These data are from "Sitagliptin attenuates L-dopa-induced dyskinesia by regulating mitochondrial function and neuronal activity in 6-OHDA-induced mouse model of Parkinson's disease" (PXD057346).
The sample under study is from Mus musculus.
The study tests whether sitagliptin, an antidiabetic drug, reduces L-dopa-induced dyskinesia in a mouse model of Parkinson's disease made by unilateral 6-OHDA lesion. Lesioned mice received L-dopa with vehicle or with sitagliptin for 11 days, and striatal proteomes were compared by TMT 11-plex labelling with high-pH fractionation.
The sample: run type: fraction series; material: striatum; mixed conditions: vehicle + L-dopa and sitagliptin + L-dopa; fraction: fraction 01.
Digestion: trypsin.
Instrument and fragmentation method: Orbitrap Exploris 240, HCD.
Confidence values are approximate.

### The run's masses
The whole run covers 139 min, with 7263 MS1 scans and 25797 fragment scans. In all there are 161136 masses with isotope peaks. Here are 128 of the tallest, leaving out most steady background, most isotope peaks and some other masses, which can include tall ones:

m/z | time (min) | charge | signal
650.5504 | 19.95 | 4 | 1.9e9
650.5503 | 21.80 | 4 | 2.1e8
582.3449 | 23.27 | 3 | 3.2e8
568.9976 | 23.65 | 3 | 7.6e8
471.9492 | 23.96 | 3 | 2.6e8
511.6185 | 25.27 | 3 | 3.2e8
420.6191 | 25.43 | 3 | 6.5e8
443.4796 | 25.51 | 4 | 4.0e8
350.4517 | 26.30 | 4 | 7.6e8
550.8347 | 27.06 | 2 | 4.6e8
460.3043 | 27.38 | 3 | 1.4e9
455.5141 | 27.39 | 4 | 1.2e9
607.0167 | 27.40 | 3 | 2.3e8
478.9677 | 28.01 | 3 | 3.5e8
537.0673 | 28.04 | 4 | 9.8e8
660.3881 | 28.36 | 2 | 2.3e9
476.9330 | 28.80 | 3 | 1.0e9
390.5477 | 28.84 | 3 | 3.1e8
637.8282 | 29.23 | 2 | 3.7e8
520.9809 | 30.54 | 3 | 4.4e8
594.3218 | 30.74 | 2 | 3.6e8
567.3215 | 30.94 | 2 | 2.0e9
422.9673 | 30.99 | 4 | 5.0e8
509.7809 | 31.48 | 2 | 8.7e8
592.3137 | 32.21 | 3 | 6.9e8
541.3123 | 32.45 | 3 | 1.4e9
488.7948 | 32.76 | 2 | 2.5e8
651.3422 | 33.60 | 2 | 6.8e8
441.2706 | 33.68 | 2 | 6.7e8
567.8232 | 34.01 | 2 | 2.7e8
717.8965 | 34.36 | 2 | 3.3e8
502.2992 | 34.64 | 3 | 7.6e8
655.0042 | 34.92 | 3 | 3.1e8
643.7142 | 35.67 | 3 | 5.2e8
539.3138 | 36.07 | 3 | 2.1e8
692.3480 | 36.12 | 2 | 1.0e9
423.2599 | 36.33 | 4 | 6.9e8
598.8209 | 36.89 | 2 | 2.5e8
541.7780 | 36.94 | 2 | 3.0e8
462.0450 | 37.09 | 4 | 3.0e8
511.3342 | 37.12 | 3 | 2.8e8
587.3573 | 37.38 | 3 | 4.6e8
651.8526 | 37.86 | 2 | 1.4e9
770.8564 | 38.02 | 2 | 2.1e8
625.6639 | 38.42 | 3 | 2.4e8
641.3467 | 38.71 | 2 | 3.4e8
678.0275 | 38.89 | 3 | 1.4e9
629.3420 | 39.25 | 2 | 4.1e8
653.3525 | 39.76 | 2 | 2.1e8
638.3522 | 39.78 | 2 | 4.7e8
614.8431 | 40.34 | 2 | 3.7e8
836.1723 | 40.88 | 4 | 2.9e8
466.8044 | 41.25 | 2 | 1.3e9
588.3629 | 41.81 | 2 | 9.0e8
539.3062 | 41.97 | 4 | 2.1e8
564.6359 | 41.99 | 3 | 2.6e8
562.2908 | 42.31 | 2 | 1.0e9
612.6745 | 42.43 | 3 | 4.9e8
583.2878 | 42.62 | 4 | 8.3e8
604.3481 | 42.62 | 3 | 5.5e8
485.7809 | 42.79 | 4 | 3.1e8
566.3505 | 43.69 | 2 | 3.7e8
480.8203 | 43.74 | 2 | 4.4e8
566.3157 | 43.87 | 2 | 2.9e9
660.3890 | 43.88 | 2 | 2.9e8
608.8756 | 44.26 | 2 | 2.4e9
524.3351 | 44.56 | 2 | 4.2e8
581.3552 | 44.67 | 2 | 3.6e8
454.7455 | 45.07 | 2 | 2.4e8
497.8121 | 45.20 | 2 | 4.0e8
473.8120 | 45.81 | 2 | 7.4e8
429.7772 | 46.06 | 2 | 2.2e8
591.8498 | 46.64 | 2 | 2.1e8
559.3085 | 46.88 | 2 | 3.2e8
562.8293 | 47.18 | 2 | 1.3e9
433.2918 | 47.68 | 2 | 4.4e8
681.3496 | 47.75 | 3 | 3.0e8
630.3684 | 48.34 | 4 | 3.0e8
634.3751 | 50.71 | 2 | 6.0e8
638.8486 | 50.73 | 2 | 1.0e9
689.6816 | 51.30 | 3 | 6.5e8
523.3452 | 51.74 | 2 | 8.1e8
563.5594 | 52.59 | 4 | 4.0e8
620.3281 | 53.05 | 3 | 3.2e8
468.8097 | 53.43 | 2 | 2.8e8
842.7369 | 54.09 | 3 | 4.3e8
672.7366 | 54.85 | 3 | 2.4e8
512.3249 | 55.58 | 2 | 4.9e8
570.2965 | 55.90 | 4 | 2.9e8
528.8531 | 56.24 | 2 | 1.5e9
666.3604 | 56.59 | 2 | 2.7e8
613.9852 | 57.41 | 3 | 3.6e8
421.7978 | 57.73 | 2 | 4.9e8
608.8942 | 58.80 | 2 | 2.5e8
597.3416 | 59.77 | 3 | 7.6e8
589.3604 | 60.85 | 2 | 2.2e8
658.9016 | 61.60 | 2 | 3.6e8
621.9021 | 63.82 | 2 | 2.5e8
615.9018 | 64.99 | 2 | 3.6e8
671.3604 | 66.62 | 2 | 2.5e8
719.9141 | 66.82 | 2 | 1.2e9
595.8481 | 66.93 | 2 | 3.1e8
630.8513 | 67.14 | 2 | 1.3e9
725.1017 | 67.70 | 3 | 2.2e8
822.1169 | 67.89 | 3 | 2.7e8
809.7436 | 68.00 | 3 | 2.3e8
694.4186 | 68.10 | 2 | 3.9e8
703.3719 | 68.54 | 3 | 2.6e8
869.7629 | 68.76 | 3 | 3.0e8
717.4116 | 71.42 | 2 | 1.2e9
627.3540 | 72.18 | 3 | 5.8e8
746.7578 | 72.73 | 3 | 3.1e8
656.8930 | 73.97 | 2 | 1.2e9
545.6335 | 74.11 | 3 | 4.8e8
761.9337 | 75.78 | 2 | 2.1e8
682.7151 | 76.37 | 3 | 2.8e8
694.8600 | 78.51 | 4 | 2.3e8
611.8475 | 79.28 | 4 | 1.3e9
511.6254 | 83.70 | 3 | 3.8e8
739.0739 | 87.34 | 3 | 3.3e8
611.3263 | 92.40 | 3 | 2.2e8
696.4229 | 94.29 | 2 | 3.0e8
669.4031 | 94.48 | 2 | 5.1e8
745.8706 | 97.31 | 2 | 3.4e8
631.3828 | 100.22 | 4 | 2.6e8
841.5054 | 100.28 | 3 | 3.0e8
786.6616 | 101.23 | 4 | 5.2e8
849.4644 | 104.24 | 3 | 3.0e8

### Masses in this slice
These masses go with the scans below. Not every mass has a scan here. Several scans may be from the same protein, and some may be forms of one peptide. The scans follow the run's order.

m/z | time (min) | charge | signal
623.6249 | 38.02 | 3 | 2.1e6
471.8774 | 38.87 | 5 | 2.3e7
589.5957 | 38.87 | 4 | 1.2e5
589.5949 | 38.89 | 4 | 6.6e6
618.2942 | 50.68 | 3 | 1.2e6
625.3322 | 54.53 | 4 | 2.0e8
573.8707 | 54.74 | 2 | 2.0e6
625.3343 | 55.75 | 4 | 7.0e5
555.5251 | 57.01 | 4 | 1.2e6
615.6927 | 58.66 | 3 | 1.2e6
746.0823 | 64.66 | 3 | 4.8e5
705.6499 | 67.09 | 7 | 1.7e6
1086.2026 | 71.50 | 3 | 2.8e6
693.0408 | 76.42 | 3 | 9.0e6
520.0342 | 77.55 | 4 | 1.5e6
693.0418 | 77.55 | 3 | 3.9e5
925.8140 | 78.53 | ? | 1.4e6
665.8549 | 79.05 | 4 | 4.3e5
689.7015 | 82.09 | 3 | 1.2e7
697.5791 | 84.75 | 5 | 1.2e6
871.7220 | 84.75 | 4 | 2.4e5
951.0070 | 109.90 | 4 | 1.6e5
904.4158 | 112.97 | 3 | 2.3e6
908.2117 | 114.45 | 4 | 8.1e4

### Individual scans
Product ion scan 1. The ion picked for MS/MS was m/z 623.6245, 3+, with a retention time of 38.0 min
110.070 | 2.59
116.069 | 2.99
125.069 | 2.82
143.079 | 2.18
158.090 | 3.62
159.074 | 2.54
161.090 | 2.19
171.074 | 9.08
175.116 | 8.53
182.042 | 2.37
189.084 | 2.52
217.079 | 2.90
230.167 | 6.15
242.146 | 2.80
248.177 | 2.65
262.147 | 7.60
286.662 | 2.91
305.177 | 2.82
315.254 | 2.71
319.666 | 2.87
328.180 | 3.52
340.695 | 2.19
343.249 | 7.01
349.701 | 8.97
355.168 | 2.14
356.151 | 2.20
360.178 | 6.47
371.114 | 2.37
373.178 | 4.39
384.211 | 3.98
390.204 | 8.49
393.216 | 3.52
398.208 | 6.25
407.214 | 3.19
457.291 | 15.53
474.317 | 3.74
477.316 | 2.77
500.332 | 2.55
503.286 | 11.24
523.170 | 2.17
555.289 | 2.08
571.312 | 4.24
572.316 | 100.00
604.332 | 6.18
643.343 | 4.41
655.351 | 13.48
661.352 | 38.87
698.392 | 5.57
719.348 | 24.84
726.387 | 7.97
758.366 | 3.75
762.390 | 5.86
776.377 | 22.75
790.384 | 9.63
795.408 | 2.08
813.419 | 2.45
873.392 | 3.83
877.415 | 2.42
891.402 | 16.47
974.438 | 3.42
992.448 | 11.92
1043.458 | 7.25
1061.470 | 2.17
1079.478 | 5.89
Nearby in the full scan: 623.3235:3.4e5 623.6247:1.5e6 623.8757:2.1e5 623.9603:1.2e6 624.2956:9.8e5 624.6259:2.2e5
Top candidate: (+229.16)-LNDM(+15.99)ASTDDGTLQSR
Reliability: near certain
Assignments:
* 175.116 = y1
* 262.147 = y2
* 390.204 = y3
* 503.286 = y4
* 604.332 = y5
* 661.352 = y6
* 776.377 = y7
* 891.402 = y8
* 992.448 = y9
* 1079.478 = y10
* 343.249 = b1
* 457.291 = b2
* 572.316 = b3
* 719.348 = b4
* 790.384 = b5
* 877.415 = b6
* 158.090 = y1-NH3
* 373.178 = y3-NH3
* 643.343 = y6-H2O
* 758.366 = y7-H2O
* 873.392 = y8-H2O
* 974.438 = y9-H2O
* 1061.470 = y10-H2O
* 555.289 = b3-NH3
* 655.351 = b4-CH4SO
* 726.387 = b5-CH4SO
* 813.419 = b6-CH4SO
* 315.254 = a1
* 762.390 = a5
* 159.074 = int AS
* 161.090 = int ST-CO
* 171.074 = int ST-H2O
* 189.084 = int ST
* 217.079 = int TD
* 242.146 = int LQ
* 230.167 = cleaved tag

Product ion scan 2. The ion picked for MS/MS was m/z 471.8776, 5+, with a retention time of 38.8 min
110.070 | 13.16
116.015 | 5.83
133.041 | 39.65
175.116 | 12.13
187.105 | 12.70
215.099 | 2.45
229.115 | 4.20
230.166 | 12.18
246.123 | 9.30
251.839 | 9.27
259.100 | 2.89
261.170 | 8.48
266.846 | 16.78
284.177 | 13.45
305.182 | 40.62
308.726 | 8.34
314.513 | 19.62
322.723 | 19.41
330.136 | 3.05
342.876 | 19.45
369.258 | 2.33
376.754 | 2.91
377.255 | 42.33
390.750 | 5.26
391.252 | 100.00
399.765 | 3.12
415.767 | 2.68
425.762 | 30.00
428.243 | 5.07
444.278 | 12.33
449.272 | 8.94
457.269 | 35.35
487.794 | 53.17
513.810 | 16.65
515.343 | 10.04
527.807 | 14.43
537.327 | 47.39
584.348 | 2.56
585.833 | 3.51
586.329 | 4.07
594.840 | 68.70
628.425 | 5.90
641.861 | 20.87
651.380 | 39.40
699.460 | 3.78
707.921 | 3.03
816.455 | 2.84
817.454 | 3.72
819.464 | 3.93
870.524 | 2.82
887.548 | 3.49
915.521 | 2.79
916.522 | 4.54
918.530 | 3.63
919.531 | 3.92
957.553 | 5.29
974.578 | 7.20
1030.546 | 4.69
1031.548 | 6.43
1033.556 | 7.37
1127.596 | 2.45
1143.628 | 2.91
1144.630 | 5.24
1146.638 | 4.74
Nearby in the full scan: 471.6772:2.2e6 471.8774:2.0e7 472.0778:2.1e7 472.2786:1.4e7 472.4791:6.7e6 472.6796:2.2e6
Top candidate: (+229.16)-GK(+229.16)HC(+57.02)ILDVSGNAIK(+229.16)R
Reliability: near certain
Assignments:
* 175.116 = y1
* 415.767 = y5++
* 887.548 = y6
* 444.278 = y6++
* 974.578 = y7
* 487.794 = y7++
* 537.327 = y8++
* 594.840 = y9++
* 651.380 = y10++
* 707.921 = y11++
* 322.723 = b2++
* 391.252 = b3++
* 261.170 = b3+++
* 314.513 = b4+++
* 527.807 = b5++
* 584.348 = b6++
* 641.861 = b7++
* 428.243 = b7+++
* 515.343 = y2-NH3
* 628.425 = y3-NH3
* 699.460 = y4-NH3
* 870.524 = y6-NH3
* 957.553 = y7-NH3
* 585.833 = y9-H2O++
* 586.329 = y9-NH3++
* 187.105 = int VS
* 215.099 = int DV
* 229.115 = int LD
* 259.100 = int SGN
* 330.136 = int SGNA
* 110.070 = immonium H
* 133.041 = immonium C(cam)
* 230.166 = cleaved tag

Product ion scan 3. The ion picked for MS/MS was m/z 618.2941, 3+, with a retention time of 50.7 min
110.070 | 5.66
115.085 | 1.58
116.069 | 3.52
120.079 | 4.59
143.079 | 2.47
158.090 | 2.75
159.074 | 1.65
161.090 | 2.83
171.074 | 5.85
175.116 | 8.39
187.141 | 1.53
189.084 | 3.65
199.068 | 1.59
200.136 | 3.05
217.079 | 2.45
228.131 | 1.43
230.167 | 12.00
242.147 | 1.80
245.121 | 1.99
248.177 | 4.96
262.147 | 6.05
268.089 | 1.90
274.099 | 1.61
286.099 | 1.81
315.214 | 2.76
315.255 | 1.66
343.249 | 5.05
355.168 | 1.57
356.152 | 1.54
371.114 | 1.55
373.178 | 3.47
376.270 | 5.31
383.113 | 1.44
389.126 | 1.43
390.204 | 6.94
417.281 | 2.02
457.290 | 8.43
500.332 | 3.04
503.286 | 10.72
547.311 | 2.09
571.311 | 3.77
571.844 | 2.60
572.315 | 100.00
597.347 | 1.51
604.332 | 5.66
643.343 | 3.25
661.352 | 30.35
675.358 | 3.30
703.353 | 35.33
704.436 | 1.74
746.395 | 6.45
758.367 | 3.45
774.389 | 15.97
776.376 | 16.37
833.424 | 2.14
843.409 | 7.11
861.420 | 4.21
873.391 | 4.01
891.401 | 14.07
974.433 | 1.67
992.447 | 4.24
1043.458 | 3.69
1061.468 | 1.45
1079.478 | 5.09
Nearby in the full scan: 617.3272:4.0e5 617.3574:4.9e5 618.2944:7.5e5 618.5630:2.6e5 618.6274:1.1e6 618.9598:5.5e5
Compared with scan 1, the neutral mass is about 15.99 Da lighter. The peaks in common include that scan's y3, y4, y5, y6, y7, y8, y9 and y10. Shifted by that mass: scan 1's b4 to 703.353, b5 to 774.389, b6 to 861.420.
Top candidate: (+229.16)-LNDMASTDDGTLQSR
Reliability: near certain
Assignments:
* 175.116 = y1
* 262.147 = y2
* 390.204 = y3
* 503.286 = y4
* 604.332 = y5
* 661.352 = y6
* 776.376 = y7
* 891.401 = y8
* 992.447 = y9
* 1079.478 = y10
* 343.249 = b1
* 457.290 = b2
* 572.315 = b3
* 703.353 = b4
* 774.389 = b5
* 861.420 = b6
* 158.090 = y1-NH3
* 245.121 = y2-NH3
* 373.178 = y3-NH3
* 643.343 = y6-H2O
* 758.367 = y7-H2O
* 873.391 = y8-H2O
* 974.433 = y9-H2O
* 1061.468 = y10-H2O
* 843.409 = b6-H2O
* 315.255 = a1
* 675.358 = a4
* 746.395 = a5
* 833.424 = a6
* 159.074 = int AS
* 161.090 = int ST-CO
* 171.074 = int ST-H2O
* 189.084 = int ST
* 199.068 = int TD-H2O
* 217.079 = int TD
* 242.147 = int LQ
* 274.099 = int DGT
* 389.126 = int TDDG
* 230.167 = cleaved tag

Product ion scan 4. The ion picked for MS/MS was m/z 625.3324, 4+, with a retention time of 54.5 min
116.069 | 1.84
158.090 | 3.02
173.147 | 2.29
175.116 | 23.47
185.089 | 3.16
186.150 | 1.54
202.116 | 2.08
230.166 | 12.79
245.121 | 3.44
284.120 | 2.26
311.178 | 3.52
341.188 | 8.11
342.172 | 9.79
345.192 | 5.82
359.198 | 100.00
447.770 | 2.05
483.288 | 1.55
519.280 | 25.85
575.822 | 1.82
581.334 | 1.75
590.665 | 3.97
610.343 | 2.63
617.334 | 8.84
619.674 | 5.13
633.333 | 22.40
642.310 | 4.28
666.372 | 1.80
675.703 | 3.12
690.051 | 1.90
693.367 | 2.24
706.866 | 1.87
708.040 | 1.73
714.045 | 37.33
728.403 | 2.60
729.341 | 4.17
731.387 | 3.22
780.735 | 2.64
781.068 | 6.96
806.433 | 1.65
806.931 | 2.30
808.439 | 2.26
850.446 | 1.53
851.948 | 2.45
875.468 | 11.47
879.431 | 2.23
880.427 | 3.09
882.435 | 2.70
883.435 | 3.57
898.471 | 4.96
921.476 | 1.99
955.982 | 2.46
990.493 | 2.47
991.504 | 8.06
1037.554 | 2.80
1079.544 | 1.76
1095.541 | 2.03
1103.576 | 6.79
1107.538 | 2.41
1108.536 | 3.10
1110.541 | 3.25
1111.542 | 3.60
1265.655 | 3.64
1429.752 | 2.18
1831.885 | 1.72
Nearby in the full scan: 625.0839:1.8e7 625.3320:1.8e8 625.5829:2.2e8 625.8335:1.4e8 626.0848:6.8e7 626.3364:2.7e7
Top candidate: (+229.16)-DGK(+229.16)YDLDFK(+229.16)SPADPSR
Reliability: near certain
Assignments:
* 175.116 = y1
* 359.198 = y3
* 642.310 = y6
* 729.341 = y7
* 617.334 = y9++
* 731.387 = y11++
* 345.192 = b1
* 1037.554 = b5
* 519.280 = b5++
* 575.822 = b6++
* 1265.655 = b7
* 633.333 = b7++
* 706.866 = b8++
* 590.665 = b9+++
* 619.674 = b10+++
* 675.703 = b12+++
* 714.045 = b13+++
* 158.090 = y1-NH3
* 245.121 = y2-NH3
* 341.188 = y3-H2O
* 342.172 = y3-NH3
* 185.089 = int SP
* 284.120 = int PAD
* 693.367 = int GK(+229.16)YD
* 230.166 = cleaved tag

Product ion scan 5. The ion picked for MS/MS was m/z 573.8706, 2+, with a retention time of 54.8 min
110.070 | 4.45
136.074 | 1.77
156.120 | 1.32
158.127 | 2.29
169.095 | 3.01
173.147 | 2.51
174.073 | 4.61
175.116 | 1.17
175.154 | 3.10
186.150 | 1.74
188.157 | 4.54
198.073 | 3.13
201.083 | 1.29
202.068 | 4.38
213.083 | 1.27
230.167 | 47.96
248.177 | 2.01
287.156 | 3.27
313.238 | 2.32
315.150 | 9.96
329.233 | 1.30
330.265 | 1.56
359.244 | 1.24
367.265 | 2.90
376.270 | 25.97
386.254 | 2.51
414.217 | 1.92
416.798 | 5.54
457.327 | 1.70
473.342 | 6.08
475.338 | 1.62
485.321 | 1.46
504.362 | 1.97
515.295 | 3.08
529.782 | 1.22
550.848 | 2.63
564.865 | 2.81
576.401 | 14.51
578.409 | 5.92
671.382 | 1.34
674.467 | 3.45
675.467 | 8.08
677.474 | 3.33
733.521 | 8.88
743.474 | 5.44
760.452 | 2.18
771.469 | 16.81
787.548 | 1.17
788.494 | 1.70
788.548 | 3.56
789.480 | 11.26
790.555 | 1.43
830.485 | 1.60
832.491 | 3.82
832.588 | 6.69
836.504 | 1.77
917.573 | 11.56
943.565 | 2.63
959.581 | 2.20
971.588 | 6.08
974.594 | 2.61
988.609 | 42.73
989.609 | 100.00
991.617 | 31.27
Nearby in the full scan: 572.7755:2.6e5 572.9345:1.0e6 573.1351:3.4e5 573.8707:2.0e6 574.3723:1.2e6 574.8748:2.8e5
Top candidate: no confident match

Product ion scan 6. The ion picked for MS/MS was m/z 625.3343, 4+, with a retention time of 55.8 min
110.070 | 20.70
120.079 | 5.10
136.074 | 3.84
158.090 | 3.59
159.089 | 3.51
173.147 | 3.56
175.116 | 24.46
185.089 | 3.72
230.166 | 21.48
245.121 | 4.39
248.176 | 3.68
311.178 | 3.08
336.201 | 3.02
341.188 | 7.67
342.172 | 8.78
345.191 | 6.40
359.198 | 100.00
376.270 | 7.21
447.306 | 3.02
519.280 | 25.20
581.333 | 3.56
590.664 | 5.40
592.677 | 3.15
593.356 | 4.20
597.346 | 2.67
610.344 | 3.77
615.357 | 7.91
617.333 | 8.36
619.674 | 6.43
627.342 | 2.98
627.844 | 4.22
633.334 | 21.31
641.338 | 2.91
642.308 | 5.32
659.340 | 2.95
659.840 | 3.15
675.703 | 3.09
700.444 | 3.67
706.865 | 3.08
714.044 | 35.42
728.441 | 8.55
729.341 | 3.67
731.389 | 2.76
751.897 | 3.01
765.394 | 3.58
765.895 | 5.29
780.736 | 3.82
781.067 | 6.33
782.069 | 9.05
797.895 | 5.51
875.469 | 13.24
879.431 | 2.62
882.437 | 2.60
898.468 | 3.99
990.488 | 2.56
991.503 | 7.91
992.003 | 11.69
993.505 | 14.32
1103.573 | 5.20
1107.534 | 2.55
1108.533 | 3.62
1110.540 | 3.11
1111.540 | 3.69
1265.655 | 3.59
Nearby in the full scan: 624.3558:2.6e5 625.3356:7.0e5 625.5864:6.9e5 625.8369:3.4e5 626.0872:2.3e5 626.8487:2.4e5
The same precursor as scan 4. Shared peaks include scan 4's b12+++, b13+++, y1, y3, y6, y7, y9++ and y11++.
Top candidate: (+229.16)-DGK(+229.16)YDLDFK(+229.16)SPADPSR
Reliability: near certain
Assignments:
* 175.116 = y1
* 359.198 = y3
* 642.308 = y6
* 729.341 = y7
* 617.333 = y9++
* 731.389 = y11++
* 345.191 = b1
* 519.280 = b5++
* 1265.655 = b7
* 633.334 = b7++
* 706.865 = b8++
* 590.664 = b9+++
* 619.674 = b10+++
* 675.703 = b12+++
* 714.044 = b13+++
* 158.090 = y1-NH3
* 245.121 = y2-NH3
* 341.188 = y3-H2O
* 342.172 = y3-NH3
* 185.089 = int SP
* 120.079 = immonium F
* 136.074 = immonium Y
* 230.166 = cleaved tag

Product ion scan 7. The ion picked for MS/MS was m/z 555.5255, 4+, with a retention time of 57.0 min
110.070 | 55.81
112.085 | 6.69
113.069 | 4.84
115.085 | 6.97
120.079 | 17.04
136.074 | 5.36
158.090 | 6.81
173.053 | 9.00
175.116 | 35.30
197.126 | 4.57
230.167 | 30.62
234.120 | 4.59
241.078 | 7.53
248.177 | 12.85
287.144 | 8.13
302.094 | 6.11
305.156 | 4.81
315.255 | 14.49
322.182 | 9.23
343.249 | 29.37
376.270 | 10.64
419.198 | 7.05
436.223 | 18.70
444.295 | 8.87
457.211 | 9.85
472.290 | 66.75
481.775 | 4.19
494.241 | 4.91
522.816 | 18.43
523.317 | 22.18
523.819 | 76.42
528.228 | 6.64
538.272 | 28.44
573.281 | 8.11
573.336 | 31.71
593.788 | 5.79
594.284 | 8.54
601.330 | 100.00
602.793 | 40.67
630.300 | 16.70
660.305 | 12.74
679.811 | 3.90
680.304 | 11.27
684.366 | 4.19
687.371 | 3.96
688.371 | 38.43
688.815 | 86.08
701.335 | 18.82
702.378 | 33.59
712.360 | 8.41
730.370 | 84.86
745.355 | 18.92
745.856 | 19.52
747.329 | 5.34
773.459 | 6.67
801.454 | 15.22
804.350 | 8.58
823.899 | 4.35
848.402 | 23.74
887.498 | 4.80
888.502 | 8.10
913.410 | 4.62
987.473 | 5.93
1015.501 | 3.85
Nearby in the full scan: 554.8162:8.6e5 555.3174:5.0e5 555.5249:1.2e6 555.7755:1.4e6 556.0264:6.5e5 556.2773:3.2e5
Top candidate: (+229.16)-IEEELGDEARFAGHNFR
Reliability: near certain
Assignments:
* 175.116 = y1
* 322.182 = y2
* 436.223 = y3
* 573.281 = y4
* 287.144 = y4++
* 630.300 = y5
* 701.335 = y6
* 848.402 = y7
* 538.272 = y9++
* 602.793 = y10++
* 660.305 = y11++
* 688.815 = y12++
* 745.355 = y13++
* 343.249 = b1
* 472.290 = b2
* 601.330 = b3
* 730.370 = b4
* 1015.501 = b7
* 823.899 = b13++
* 158.090 = y1-NH3
* 305.156 = y2-NH3
* 419.198 = y3-NH3
* 987.473 = y8-NH3
* 494.241 = y8-NH3++
* 593.788 = y10-H2O++
* 594.284 = y10-NH3++
* 679.811 = y12-H2O++
* 680.304 = y12-NH3++
* 712.360 = b4-H2O
* 315.255 = a1
* 444.295 = a2
* 573.336 = a3
* 702.378 = a4
* 173.053 = int GD
* 302.094 = int GDE
* 110.070 = immonium H
* 112.085 = immonium R-NH3
* 120.079 = immonium F
* 230.167 = cleaved tag
* 745.856 = y13++ iso1

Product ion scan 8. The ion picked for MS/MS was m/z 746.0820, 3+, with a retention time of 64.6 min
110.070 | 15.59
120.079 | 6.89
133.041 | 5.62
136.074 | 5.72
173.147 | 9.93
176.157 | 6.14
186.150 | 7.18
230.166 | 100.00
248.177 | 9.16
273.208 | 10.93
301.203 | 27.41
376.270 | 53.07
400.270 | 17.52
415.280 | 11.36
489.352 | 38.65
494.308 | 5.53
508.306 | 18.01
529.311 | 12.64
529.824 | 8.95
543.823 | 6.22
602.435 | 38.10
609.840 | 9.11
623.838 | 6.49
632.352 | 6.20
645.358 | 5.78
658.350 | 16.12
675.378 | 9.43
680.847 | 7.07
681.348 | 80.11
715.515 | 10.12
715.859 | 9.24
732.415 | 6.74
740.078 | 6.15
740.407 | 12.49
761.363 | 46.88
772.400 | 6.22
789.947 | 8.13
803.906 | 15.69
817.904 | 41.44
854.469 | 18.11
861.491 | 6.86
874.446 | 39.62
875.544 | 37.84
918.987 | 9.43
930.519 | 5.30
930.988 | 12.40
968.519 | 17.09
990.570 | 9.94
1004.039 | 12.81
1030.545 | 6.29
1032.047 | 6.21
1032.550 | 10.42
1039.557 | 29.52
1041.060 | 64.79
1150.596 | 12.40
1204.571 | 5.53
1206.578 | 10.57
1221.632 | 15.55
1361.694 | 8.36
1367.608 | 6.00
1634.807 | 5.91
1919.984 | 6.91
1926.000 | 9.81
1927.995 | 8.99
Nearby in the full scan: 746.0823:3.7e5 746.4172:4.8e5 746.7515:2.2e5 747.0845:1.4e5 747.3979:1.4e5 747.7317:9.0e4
Top candidate: (+229.16)-AVEEK(+229.16)AC(+57.02)N(+0.98)C(+57.02)LLLK(+229.16)
Reliability: near certain
Assignments:
* 376.270 = y1
* 489.352 = y2
* 602.435 = y3
* 715.515 = y4
* 875.544 = y5
* 990.570 = y6
* 1150.596 = y7
* 1221.632 = y8
* 789.947 = y9++
* 854.469 = y10++
* 918.987 = y11++
* 968.519 = y12++
* 301.203 = b1
* 400.270 = b2
* 529.311 = b3
* 658.350 = b4
* 508.306 = b5++
* 543.823 = b6++
* 623.838 = b7++
* 1361.694 = b8
* 681.348 = b8++
* 761.363 = b9++
* 1634.807 = b10
* 817.904 = b10++
* 874.446 = b11++
* 930.988 = b12++
* 273.208 = a1
* 740.078 = precursor-H2O+++
* 740.407 = precursor-NH3+++
* 133.041 = immonium C(cam)
* 230.166 = cleaved tag

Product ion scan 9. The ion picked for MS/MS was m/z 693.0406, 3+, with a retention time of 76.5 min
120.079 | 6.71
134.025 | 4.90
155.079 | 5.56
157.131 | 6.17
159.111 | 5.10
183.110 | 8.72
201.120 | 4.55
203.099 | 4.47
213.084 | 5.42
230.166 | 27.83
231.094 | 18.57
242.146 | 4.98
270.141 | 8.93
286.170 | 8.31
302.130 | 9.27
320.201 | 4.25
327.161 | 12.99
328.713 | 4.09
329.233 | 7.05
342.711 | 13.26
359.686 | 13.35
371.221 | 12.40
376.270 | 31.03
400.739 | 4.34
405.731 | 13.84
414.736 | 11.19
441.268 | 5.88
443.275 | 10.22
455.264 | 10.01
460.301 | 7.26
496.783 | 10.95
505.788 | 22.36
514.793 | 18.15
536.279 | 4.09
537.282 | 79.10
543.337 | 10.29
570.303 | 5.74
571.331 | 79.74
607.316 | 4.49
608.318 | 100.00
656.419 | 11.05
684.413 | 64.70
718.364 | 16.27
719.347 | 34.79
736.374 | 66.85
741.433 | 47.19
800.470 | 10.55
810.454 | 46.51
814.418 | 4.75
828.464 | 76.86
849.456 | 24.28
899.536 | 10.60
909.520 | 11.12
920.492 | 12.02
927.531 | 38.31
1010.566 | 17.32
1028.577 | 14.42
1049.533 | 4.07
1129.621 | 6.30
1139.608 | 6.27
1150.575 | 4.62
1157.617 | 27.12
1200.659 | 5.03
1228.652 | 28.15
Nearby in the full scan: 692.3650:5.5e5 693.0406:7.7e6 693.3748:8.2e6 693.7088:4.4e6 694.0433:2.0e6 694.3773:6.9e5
Top candidate: no peptide assigned

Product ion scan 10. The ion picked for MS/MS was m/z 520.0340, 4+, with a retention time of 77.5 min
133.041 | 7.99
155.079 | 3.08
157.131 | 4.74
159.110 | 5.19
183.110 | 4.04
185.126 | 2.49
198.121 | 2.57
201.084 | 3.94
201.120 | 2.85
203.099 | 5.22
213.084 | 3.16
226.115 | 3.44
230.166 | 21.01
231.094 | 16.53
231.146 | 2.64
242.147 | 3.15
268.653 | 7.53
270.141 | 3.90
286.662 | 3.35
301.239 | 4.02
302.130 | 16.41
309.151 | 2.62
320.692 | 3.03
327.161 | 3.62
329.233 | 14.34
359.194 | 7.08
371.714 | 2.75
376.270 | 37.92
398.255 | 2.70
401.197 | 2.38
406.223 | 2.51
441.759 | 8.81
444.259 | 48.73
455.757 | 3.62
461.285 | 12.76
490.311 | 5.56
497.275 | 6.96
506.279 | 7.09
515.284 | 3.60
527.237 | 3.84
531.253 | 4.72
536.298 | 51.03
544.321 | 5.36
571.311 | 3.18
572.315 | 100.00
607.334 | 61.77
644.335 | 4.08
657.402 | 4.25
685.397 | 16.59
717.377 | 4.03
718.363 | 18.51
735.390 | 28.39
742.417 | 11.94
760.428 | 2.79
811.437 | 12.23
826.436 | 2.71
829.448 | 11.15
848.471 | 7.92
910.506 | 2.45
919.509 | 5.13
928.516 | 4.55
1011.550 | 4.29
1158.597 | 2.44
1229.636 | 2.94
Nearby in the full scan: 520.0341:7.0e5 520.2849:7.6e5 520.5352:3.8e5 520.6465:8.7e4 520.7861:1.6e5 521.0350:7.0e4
Top candidate: (+229.16)-VN(+0.98)QIGSVTEAIQAC(+57.02)K(+229.16)
Reliability: near certain
Assignments:
* 376.270 = y1
* 536.298 = y2
* 268.653 = y2++
* 607.334 = y3
* 735.390 = y4
* 848.471 = y5
* 919.509 = y6
* 329.233 = b1
* 444.259 = b2
* 572.315 = b3
* 685.397 = b4
* 742.417 = b5
* 829.448 = b6
* 928.516 = b7
* 1158.597 = b9
* 1229.636 = b10
* 717.377 = y4-H2O
* 718.363 = y4-NH3
* 811.437 = b6-H2O
* 910.506 = b7-H2O
* 1011.550 = b8-H2O
* 301.239 = a1
* 544.321 = a3
* 657.402 = a4
* 157.131 = int AI-CO
* 183.110 = int VT-H2O
* 185.126 = int AI
* 201.084 = int EA
* 201.120 = int VT
* 203.099 = int TE-CO
* 213.084 = int TE-H2O
* 231.094 = int TE
* 242.147 = int QI
* 302.130 = int TEA
* 401.197 = int VTEA
* 133.041 = immonium C(cam)
* 230.166 = cleaved tag

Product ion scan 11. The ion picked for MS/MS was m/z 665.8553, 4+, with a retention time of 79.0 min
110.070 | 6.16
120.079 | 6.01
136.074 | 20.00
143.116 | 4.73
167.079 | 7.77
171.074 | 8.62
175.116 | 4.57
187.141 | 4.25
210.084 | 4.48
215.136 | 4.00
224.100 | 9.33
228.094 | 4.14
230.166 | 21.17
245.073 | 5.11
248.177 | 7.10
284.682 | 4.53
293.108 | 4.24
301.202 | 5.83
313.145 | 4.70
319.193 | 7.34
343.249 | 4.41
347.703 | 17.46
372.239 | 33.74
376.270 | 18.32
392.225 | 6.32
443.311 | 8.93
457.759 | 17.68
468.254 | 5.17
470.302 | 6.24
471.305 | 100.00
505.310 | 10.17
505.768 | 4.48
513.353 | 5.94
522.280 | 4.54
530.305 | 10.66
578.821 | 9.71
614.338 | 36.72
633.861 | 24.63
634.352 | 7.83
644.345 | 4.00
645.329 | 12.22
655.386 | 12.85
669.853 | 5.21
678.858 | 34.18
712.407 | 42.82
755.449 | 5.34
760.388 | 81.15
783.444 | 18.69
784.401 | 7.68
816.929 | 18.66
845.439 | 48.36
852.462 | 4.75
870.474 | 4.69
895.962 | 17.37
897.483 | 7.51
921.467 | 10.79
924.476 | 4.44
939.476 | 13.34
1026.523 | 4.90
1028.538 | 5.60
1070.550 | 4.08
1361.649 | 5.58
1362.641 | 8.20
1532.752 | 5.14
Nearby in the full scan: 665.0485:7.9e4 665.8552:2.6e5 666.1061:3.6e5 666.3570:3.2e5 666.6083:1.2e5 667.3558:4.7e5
Top candidate: (+229.16)-AAVPSGASTGIYEALELRDGD(-18.01)K(+229.16)
Reliability: likely
Alternative assignments: (+229.16)-AAVPSGASTGIYEALELRD(-18.01)GDK(+229.16), long shot
The fragments leave the site open.
Assignments for the first candidate:
* 376.270 = y1
* 530.305 = y3
* 645.329 = y4
* 457.759 = y6++
* 522.280 = y7++
* 578.821 = y8++
* 614.338 = y9++
* 678.858 = y10++
* 760.388 = y11++
* 816.929 = y12++
* 845.439 = y13++
* 895.962 = y14++
* 939.476 = y15++
* 301.202 = b1
* 372.239 = b2
* 471.305 = b3
* 655.386 = b5
* 712.407 = b6
* 783.444 = b7
* 870.474 = b8
* 1028.538 = b10
* 784.401 = y5-NH3
* 897.483 = y6-NH3
* 1026.523 = y7-NH3
* 669.853 = y10-H2O++
* 852.462 = b8-H2O
* 443.311 = a3
* 755.449 = a7
* 293.108 = int YE
* 313.145 = int PSGA
* 136.074 = immonium Y
* 230.166 = cleaved tag

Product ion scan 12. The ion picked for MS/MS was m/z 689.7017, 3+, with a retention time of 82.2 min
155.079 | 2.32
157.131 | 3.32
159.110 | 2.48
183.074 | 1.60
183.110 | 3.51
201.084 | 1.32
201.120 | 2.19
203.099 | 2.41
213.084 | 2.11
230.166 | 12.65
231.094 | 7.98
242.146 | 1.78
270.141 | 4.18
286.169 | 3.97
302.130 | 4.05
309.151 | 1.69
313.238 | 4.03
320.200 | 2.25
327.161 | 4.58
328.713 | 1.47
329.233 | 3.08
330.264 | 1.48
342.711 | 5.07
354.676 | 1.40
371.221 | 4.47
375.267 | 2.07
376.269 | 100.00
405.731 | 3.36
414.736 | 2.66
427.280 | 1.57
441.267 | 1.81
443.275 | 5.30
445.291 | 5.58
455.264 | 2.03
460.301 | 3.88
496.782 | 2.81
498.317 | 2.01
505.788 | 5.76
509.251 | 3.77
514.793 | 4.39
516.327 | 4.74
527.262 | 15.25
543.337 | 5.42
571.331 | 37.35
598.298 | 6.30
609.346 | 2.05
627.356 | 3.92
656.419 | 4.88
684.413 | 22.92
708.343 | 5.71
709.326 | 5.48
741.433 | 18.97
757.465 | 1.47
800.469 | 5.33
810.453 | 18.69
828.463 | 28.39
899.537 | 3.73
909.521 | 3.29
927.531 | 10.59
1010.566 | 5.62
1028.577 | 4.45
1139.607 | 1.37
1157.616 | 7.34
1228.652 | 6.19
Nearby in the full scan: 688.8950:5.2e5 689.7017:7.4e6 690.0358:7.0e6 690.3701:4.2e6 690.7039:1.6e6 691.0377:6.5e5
Top candidate: (+229.16)-VNQIGSVTEAIQAC(+47.98)K(+229.16)
Reliability: very likely
Assignments:
* 376.269 = y1
* 527.262 = y2
* 598.298 = y3
* 329.233 = b1
* 443.275 = b2
* 571.331 = b3
* 684.413 = b4
* 741.433 = b5
* 828.463 = b6
* 927.531 = b7
* 1028.577 = b8
* 1157.616 = b9
* 1228.652 = b10
* 509.251 = y2-H2O
* 708.343 = y4-H2O
* 709.326 = y4-NH3
* 810.453 = b6-H2O
* 909.521 = b7-H2O
* 1010.566 = b8-H2O
* 1139.607 = b9-H2O
* 543.337 = a3
* 656.419 = a4
* 800.469 = a6
* 899.537 = a7
* 183.074 = int EA-H2O
* 183.110 = int VT-H2O
* 201.084 = int EA
* 201.120 = int VT
* 203.099 = int TE-CO
* 213.084 = int TE-H2O
* 231.094 = int TE
* 242.146 = int QI
* 302.130 = int TEA
* 230.166 = cleaved tag

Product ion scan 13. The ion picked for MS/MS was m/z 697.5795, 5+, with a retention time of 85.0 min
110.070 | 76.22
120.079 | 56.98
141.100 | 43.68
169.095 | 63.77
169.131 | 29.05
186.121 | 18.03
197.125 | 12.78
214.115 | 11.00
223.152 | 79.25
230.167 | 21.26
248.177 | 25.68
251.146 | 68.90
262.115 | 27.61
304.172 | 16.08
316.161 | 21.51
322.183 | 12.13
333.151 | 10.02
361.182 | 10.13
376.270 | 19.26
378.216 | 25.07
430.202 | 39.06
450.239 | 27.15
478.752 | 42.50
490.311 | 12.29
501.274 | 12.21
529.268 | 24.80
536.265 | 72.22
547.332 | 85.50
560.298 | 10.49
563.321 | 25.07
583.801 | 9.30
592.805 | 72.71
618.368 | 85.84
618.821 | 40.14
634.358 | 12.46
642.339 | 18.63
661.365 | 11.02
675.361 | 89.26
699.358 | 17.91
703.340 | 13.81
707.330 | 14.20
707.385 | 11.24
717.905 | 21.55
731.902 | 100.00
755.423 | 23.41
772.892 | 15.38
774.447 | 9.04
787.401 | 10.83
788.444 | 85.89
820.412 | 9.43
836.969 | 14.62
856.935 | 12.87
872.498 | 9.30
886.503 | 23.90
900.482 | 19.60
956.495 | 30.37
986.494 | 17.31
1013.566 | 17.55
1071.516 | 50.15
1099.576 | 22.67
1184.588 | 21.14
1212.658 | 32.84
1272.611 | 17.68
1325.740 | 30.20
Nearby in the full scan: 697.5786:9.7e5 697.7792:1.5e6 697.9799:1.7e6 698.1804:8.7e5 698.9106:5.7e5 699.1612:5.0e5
Top candidate: (+229.16)-HIAQLAGNSDLILPVPAFNVIN(+0.98)GGSHAGNK(+229.16)
Reliability: near certain
Assignments:
* 376.270 = y1
* 490.311 = y2
* 547.332 = y3
* 618.368 = y4
* 755.423 = y5
* 378.216 = y5++
* 450.239 = y7++
* 956.495 = y8
* 478.752 = y8++
* 1071.516 = y9
* 536.265 = y9++
* 592.805 = y10++
* 642.339 = y11++
* 699.358 = y12++
* 772.892 = y13++
* 856.935 = y15++
* 618.821 = b10++
* 675.361 = b11++
* 731.902 = b12++
* 788.444 = b13++
* 836.969 = b14++
* 886.503 = b15++
* 583.801 = y10-H2O++
* 141.100 = int PA-CO
* 169.095 = int PA
* 169.131 = int PV-CO
* 186.121 = int NV-CO
* 197.125 = int PV
* 214.115 = int NV
* 262.115 = int FN
* 316.161 = int PAF
* 333.151 = int AFN
* 361.182 = int FNV
* 430.202 = int PAFN
* 529.268 = int PAFNV
* 110.070 = immonium H
* 120.079 = immonium F
* 230.167 = cleaved tag

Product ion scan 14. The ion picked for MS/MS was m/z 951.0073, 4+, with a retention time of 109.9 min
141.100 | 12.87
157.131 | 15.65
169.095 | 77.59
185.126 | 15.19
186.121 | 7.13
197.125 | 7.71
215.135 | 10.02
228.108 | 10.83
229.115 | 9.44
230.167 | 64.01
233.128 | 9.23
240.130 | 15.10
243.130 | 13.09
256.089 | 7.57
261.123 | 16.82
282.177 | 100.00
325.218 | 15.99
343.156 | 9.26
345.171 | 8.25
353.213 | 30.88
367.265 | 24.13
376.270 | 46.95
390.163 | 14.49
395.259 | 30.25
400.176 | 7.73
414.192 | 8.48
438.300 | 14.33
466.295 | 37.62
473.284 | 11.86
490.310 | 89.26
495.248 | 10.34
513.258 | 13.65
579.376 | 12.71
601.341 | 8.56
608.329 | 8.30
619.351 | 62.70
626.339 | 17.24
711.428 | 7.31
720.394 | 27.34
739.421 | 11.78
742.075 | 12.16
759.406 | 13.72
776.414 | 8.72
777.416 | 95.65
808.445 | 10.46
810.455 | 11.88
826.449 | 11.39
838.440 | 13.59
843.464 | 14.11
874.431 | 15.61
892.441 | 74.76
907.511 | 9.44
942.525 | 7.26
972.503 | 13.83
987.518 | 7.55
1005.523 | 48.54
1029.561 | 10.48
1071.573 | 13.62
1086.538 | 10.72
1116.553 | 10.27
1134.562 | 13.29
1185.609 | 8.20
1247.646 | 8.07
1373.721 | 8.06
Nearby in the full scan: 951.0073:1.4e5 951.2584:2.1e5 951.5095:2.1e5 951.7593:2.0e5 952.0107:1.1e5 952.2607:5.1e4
Top candidate: IAPALISSGISVVEQEK(+229.16)LDNLM(+15.99)LELDGTENK(+229.16)
Reliability: very likely
Assignments:
* 376.270 = y1
* 490.310 = y2
* 619.351 = y3
* 720.394 = y4
* 777.416 = y5
* 892.441 = y6
* 1005.523 = y7
* 1134.562 = y8
* 1247.646 = y9
* 185.126 = b2
* 282.177 = b3
* 353.213 = b4
* 466.295 = b5
* 579.376 = b6
* 810.455 = b9
* 473.284 = y2-NH3
* 601.341 = y3-H2O
* 759.406 = y5-H2O
* 874.431 = y6-H2O
* 987.518 = y7-H2O
* 1116.553 = y8-H2O
* 157.131 = a2
* 325.218 = a4
* 438.300 = a5
* 141.100 = int AP-CO
* 169.095 = int AP
* 215.135 = int LE-CO
* 229.115 = int VE
* 233.128 = int LM(+15.99)-CO
* 240.130 = int APA
* 243.130 = int LE
* 261.123 = int LM(+15.99)
* 343.156 = int LDN
* 345.171 = int ISSG
* 390.163 = int M(+15.99)LE
* 395.259 = int PALI
* 230.167 = cleaved tag

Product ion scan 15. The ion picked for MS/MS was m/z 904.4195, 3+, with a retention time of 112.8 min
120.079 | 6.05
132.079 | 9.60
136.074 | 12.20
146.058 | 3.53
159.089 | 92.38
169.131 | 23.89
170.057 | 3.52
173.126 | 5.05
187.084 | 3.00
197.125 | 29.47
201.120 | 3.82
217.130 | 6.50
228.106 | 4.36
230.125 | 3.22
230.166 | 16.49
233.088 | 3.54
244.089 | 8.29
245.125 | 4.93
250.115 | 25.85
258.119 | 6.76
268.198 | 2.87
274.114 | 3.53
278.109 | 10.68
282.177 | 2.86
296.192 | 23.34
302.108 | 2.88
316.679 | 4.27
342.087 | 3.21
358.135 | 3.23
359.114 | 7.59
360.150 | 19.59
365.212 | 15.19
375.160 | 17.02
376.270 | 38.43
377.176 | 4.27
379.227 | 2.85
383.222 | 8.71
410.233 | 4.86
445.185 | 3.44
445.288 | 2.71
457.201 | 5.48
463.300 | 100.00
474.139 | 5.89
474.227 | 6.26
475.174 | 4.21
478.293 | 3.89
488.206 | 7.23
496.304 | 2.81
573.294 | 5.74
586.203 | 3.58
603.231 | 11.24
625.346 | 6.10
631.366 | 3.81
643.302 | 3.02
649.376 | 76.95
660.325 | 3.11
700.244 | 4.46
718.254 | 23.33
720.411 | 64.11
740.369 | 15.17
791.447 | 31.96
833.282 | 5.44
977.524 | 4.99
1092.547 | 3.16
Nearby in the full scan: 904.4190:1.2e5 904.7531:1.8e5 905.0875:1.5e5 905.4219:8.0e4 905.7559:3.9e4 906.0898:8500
Top candidate: NYPVVSIEDPFDQDDWAAWSK(+229.16)
Reliability: near certain
Assignments:
* 376.270 = y1
* 463.300 = y2
* 649.376 = y3
* 720.411 = y4
* 791.447 = y5
* 977.524 = y6
* 1092.547 = y7
* 278.109 = b2
* 375.160 = b3
* 474.227 = b4
* 573.294 = b5
* 660.325 = b6
* 445.288 = y2-H2O
* 631.366 = y3-H2O
* 316.679 = y3-NH3++
* 358.135 = b3-NH3
* 457.201 = b4-NH3
* 643.302 = b6-NH3
* 250.115 = a2
* 169.131 = int PV-CO
* 173.126 = int SI-CO
* 197.125 = int PV
* 201.120 = int SI
* 217.130 = int PF-CO
* 230.125 = int WA-CO
* 244.089 = int DQ
* 245.125 = int PF
* 258.119 = int WA
* 274.114 = int WS
* 296.192 = int PVV
* 302.108 = int DW
* 359.114 = int DQD
* 360.150 = int DPF
* 383.222 = int PVVS
* 445.185 = int SIED
* 474.139 = int DQDD
* 475.174 = int DPFD
* 488.206 = int PFDQ
* 496.304 = int PVVSI
* 603.231 = int PFDQD
* 625.346 = int PVVSIE
* 718.254 = int PFDQDD
* 120.079 = immonium F
* 136.074 = immonium Y
* 159.089 = immonium W
* 230.166 = cleaved tag

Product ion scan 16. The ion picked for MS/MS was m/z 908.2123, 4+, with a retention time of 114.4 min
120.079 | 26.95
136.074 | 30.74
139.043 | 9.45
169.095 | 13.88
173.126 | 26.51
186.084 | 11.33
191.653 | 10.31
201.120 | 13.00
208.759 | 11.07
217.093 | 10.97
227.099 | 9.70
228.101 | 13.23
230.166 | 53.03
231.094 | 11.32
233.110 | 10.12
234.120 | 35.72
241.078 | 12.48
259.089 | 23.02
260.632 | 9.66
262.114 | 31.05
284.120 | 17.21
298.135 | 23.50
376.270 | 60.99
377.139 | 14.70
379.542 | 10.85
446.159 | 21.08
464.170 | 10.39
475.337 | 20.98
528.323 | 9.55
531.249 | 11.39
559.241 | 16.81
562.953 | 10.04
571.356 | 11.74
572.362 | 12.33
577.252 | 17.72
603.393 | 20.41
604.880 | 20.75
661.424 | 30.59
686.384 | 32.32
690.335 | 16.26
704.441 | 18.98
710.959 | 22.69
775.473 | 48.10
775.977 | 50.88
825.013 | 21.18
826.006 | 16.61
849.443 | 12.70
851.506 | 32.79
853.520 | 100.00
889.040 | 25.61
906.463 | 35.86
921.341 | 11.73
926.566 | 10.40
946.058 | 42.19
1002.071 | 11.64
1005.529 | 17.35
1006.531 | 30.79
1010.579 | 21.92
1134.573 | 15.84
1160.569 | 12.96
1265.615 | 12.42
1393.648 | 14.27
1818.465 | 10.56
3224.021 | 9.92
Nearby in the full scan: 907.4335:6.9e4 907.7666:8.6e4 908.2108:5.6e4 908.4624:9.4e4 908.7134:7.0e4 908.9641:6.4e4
Top candidate: NFDSLISSNC(+57.02)TEELENAGVEVLK(+229.16)FTQVK(+229.16)
Reliability: near certain
Assignments:
* 376.270 = y1
* 475.337 = y2
* 603.393 = y3
* 704.441 = y4
* 851.506 = y5
* 604.880 = y6++
* 661.424 = y7++
* 710.959 = y8++
* 775.473 = y9++
* 825.013 = y10++
* 853.520 = y11++
* 889.040 = y12++
* 946.058 = y13++
* 1010.579 = y14++
* 262.114 = b2
* 377.139 = b3
* 464.170 = b4
* 577.252 = b5
* 690.335 = b6
* 1002.071 = y14-NH3++
* 446.159 = b4-H2O
* 559.241 = b5-H2O
* 234.120 = a2
* 173.126 = int SL-CO
* 186.084 = int NA
* 201.120 = int SL
* 231.094 = int TE
* 241.078 = int EE-H2O
* 259.089 = int EE
* 120.079 = immonium F
* 230.166 = cleaved tag
* 775.977 = y9++ iso1

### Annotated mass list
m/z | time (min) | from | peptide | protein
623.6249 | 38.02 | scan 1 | (+229.16)-LNDM(+15.99)ASTDDGTLQSR | Ranbp3
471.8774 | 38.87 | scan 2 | (+229.16)-GK(+229.16)HC(+57.02)ILDVSGNAIK(+229.16)R | Dlg3 (or a close relative)
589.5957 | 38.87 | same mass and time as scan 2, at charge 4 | (+229.16)-GK(+229.16)HC(+57.02)ILDVSGNAIK(+229.16)R | Dlg3 (or a close relative)
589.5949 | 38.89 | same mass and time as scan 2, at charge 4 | (+229.16)-GK(+229.16)HC(+57.02)ILDVSGNAIK(+229.16)R | Dlg3 (or a close relative)
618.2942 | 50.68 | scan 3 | (+229.16)-LNDMASTDDGTLQSR | Ranbp3
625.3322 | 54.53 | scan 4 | (+229.16)-DGK(+229.16)YDLDFK(+229.16)SPADPSR | Eno2
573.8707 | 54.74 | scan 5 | no label | -
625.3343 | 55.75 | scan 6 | (+229.16)-DGK(+229.16)YDLDFK(+229.16)SPADPSR | Eno2
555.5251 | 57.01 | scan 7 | (+229.16)-IEEELGDEARFAGHNFR | Eno2
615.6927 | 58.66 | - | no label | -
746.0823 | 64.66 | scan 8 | (+229.16)-AVEEK(+229.16)AC(+57.02)N(+0.98)C(+57.02)LLLK(+229.16) | Eno2
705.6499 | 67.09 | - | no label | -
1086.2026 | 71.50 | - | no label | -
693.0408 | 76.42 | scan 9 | no label | -
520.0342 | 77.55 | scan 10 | (+229.16)-VN(+0.98)QIGSVTEAIQAC(+57.02)K(+229.16) | Eno2
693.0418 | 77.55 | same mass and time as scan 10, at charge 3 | (+229.16)-VN(+0.98)QIGSVTEAIQAC(+57.02)K(+229.16) | Eno2
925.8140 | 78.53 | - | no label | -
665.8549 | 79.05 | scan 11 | (+229.16)-AAVPSGASTGIYEALELRDGD(-18.01)K(+229.16) (site uncertain) | Eno2 (or a close relative)
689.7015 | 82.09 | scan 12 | (+229.16)-VNQIGSVTEAIQAC(+47.98)K(+229.16) | Eno2
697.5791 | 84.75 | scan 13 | (+229.16)-HIAQLAGNSDLILPVPAFNVIN(+0.98)GGSHAGNK(+229.16) | Eno2
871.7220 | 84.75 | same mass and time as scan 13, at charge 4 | (+229.16)-HIAQLAGNSDLILPVPAFNVIN(+0.98)GGSHAGNK(+229.16) | Eno2
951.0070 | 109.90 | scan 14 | IAPALISSGISVVEQEK(+229.16)LDNLM(+15.99)LELDGTENK(+229.16) | Eno2
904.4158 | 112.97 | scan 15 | NYPVVSIEDPFDQDDWAAWSK(+229.16) | Eno2
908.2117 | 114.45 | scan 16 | NFDSLISSNC(+57.02)TEELENAGVEVLK(+229.16)FTQVK(+229.16) | Gsr

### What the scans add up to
- Scans 4, 6, 7, 8, 10, 11, 12, 13, 14 and 15: 8 peptides of Gamma-enolase (Eno2, P17183). These scans cover residues 33-54, 73-103, 133-162, 254-269, 286-306, 331-358 and 413-429 of its 434 residues. 1 of the peptides could also come from a close relative.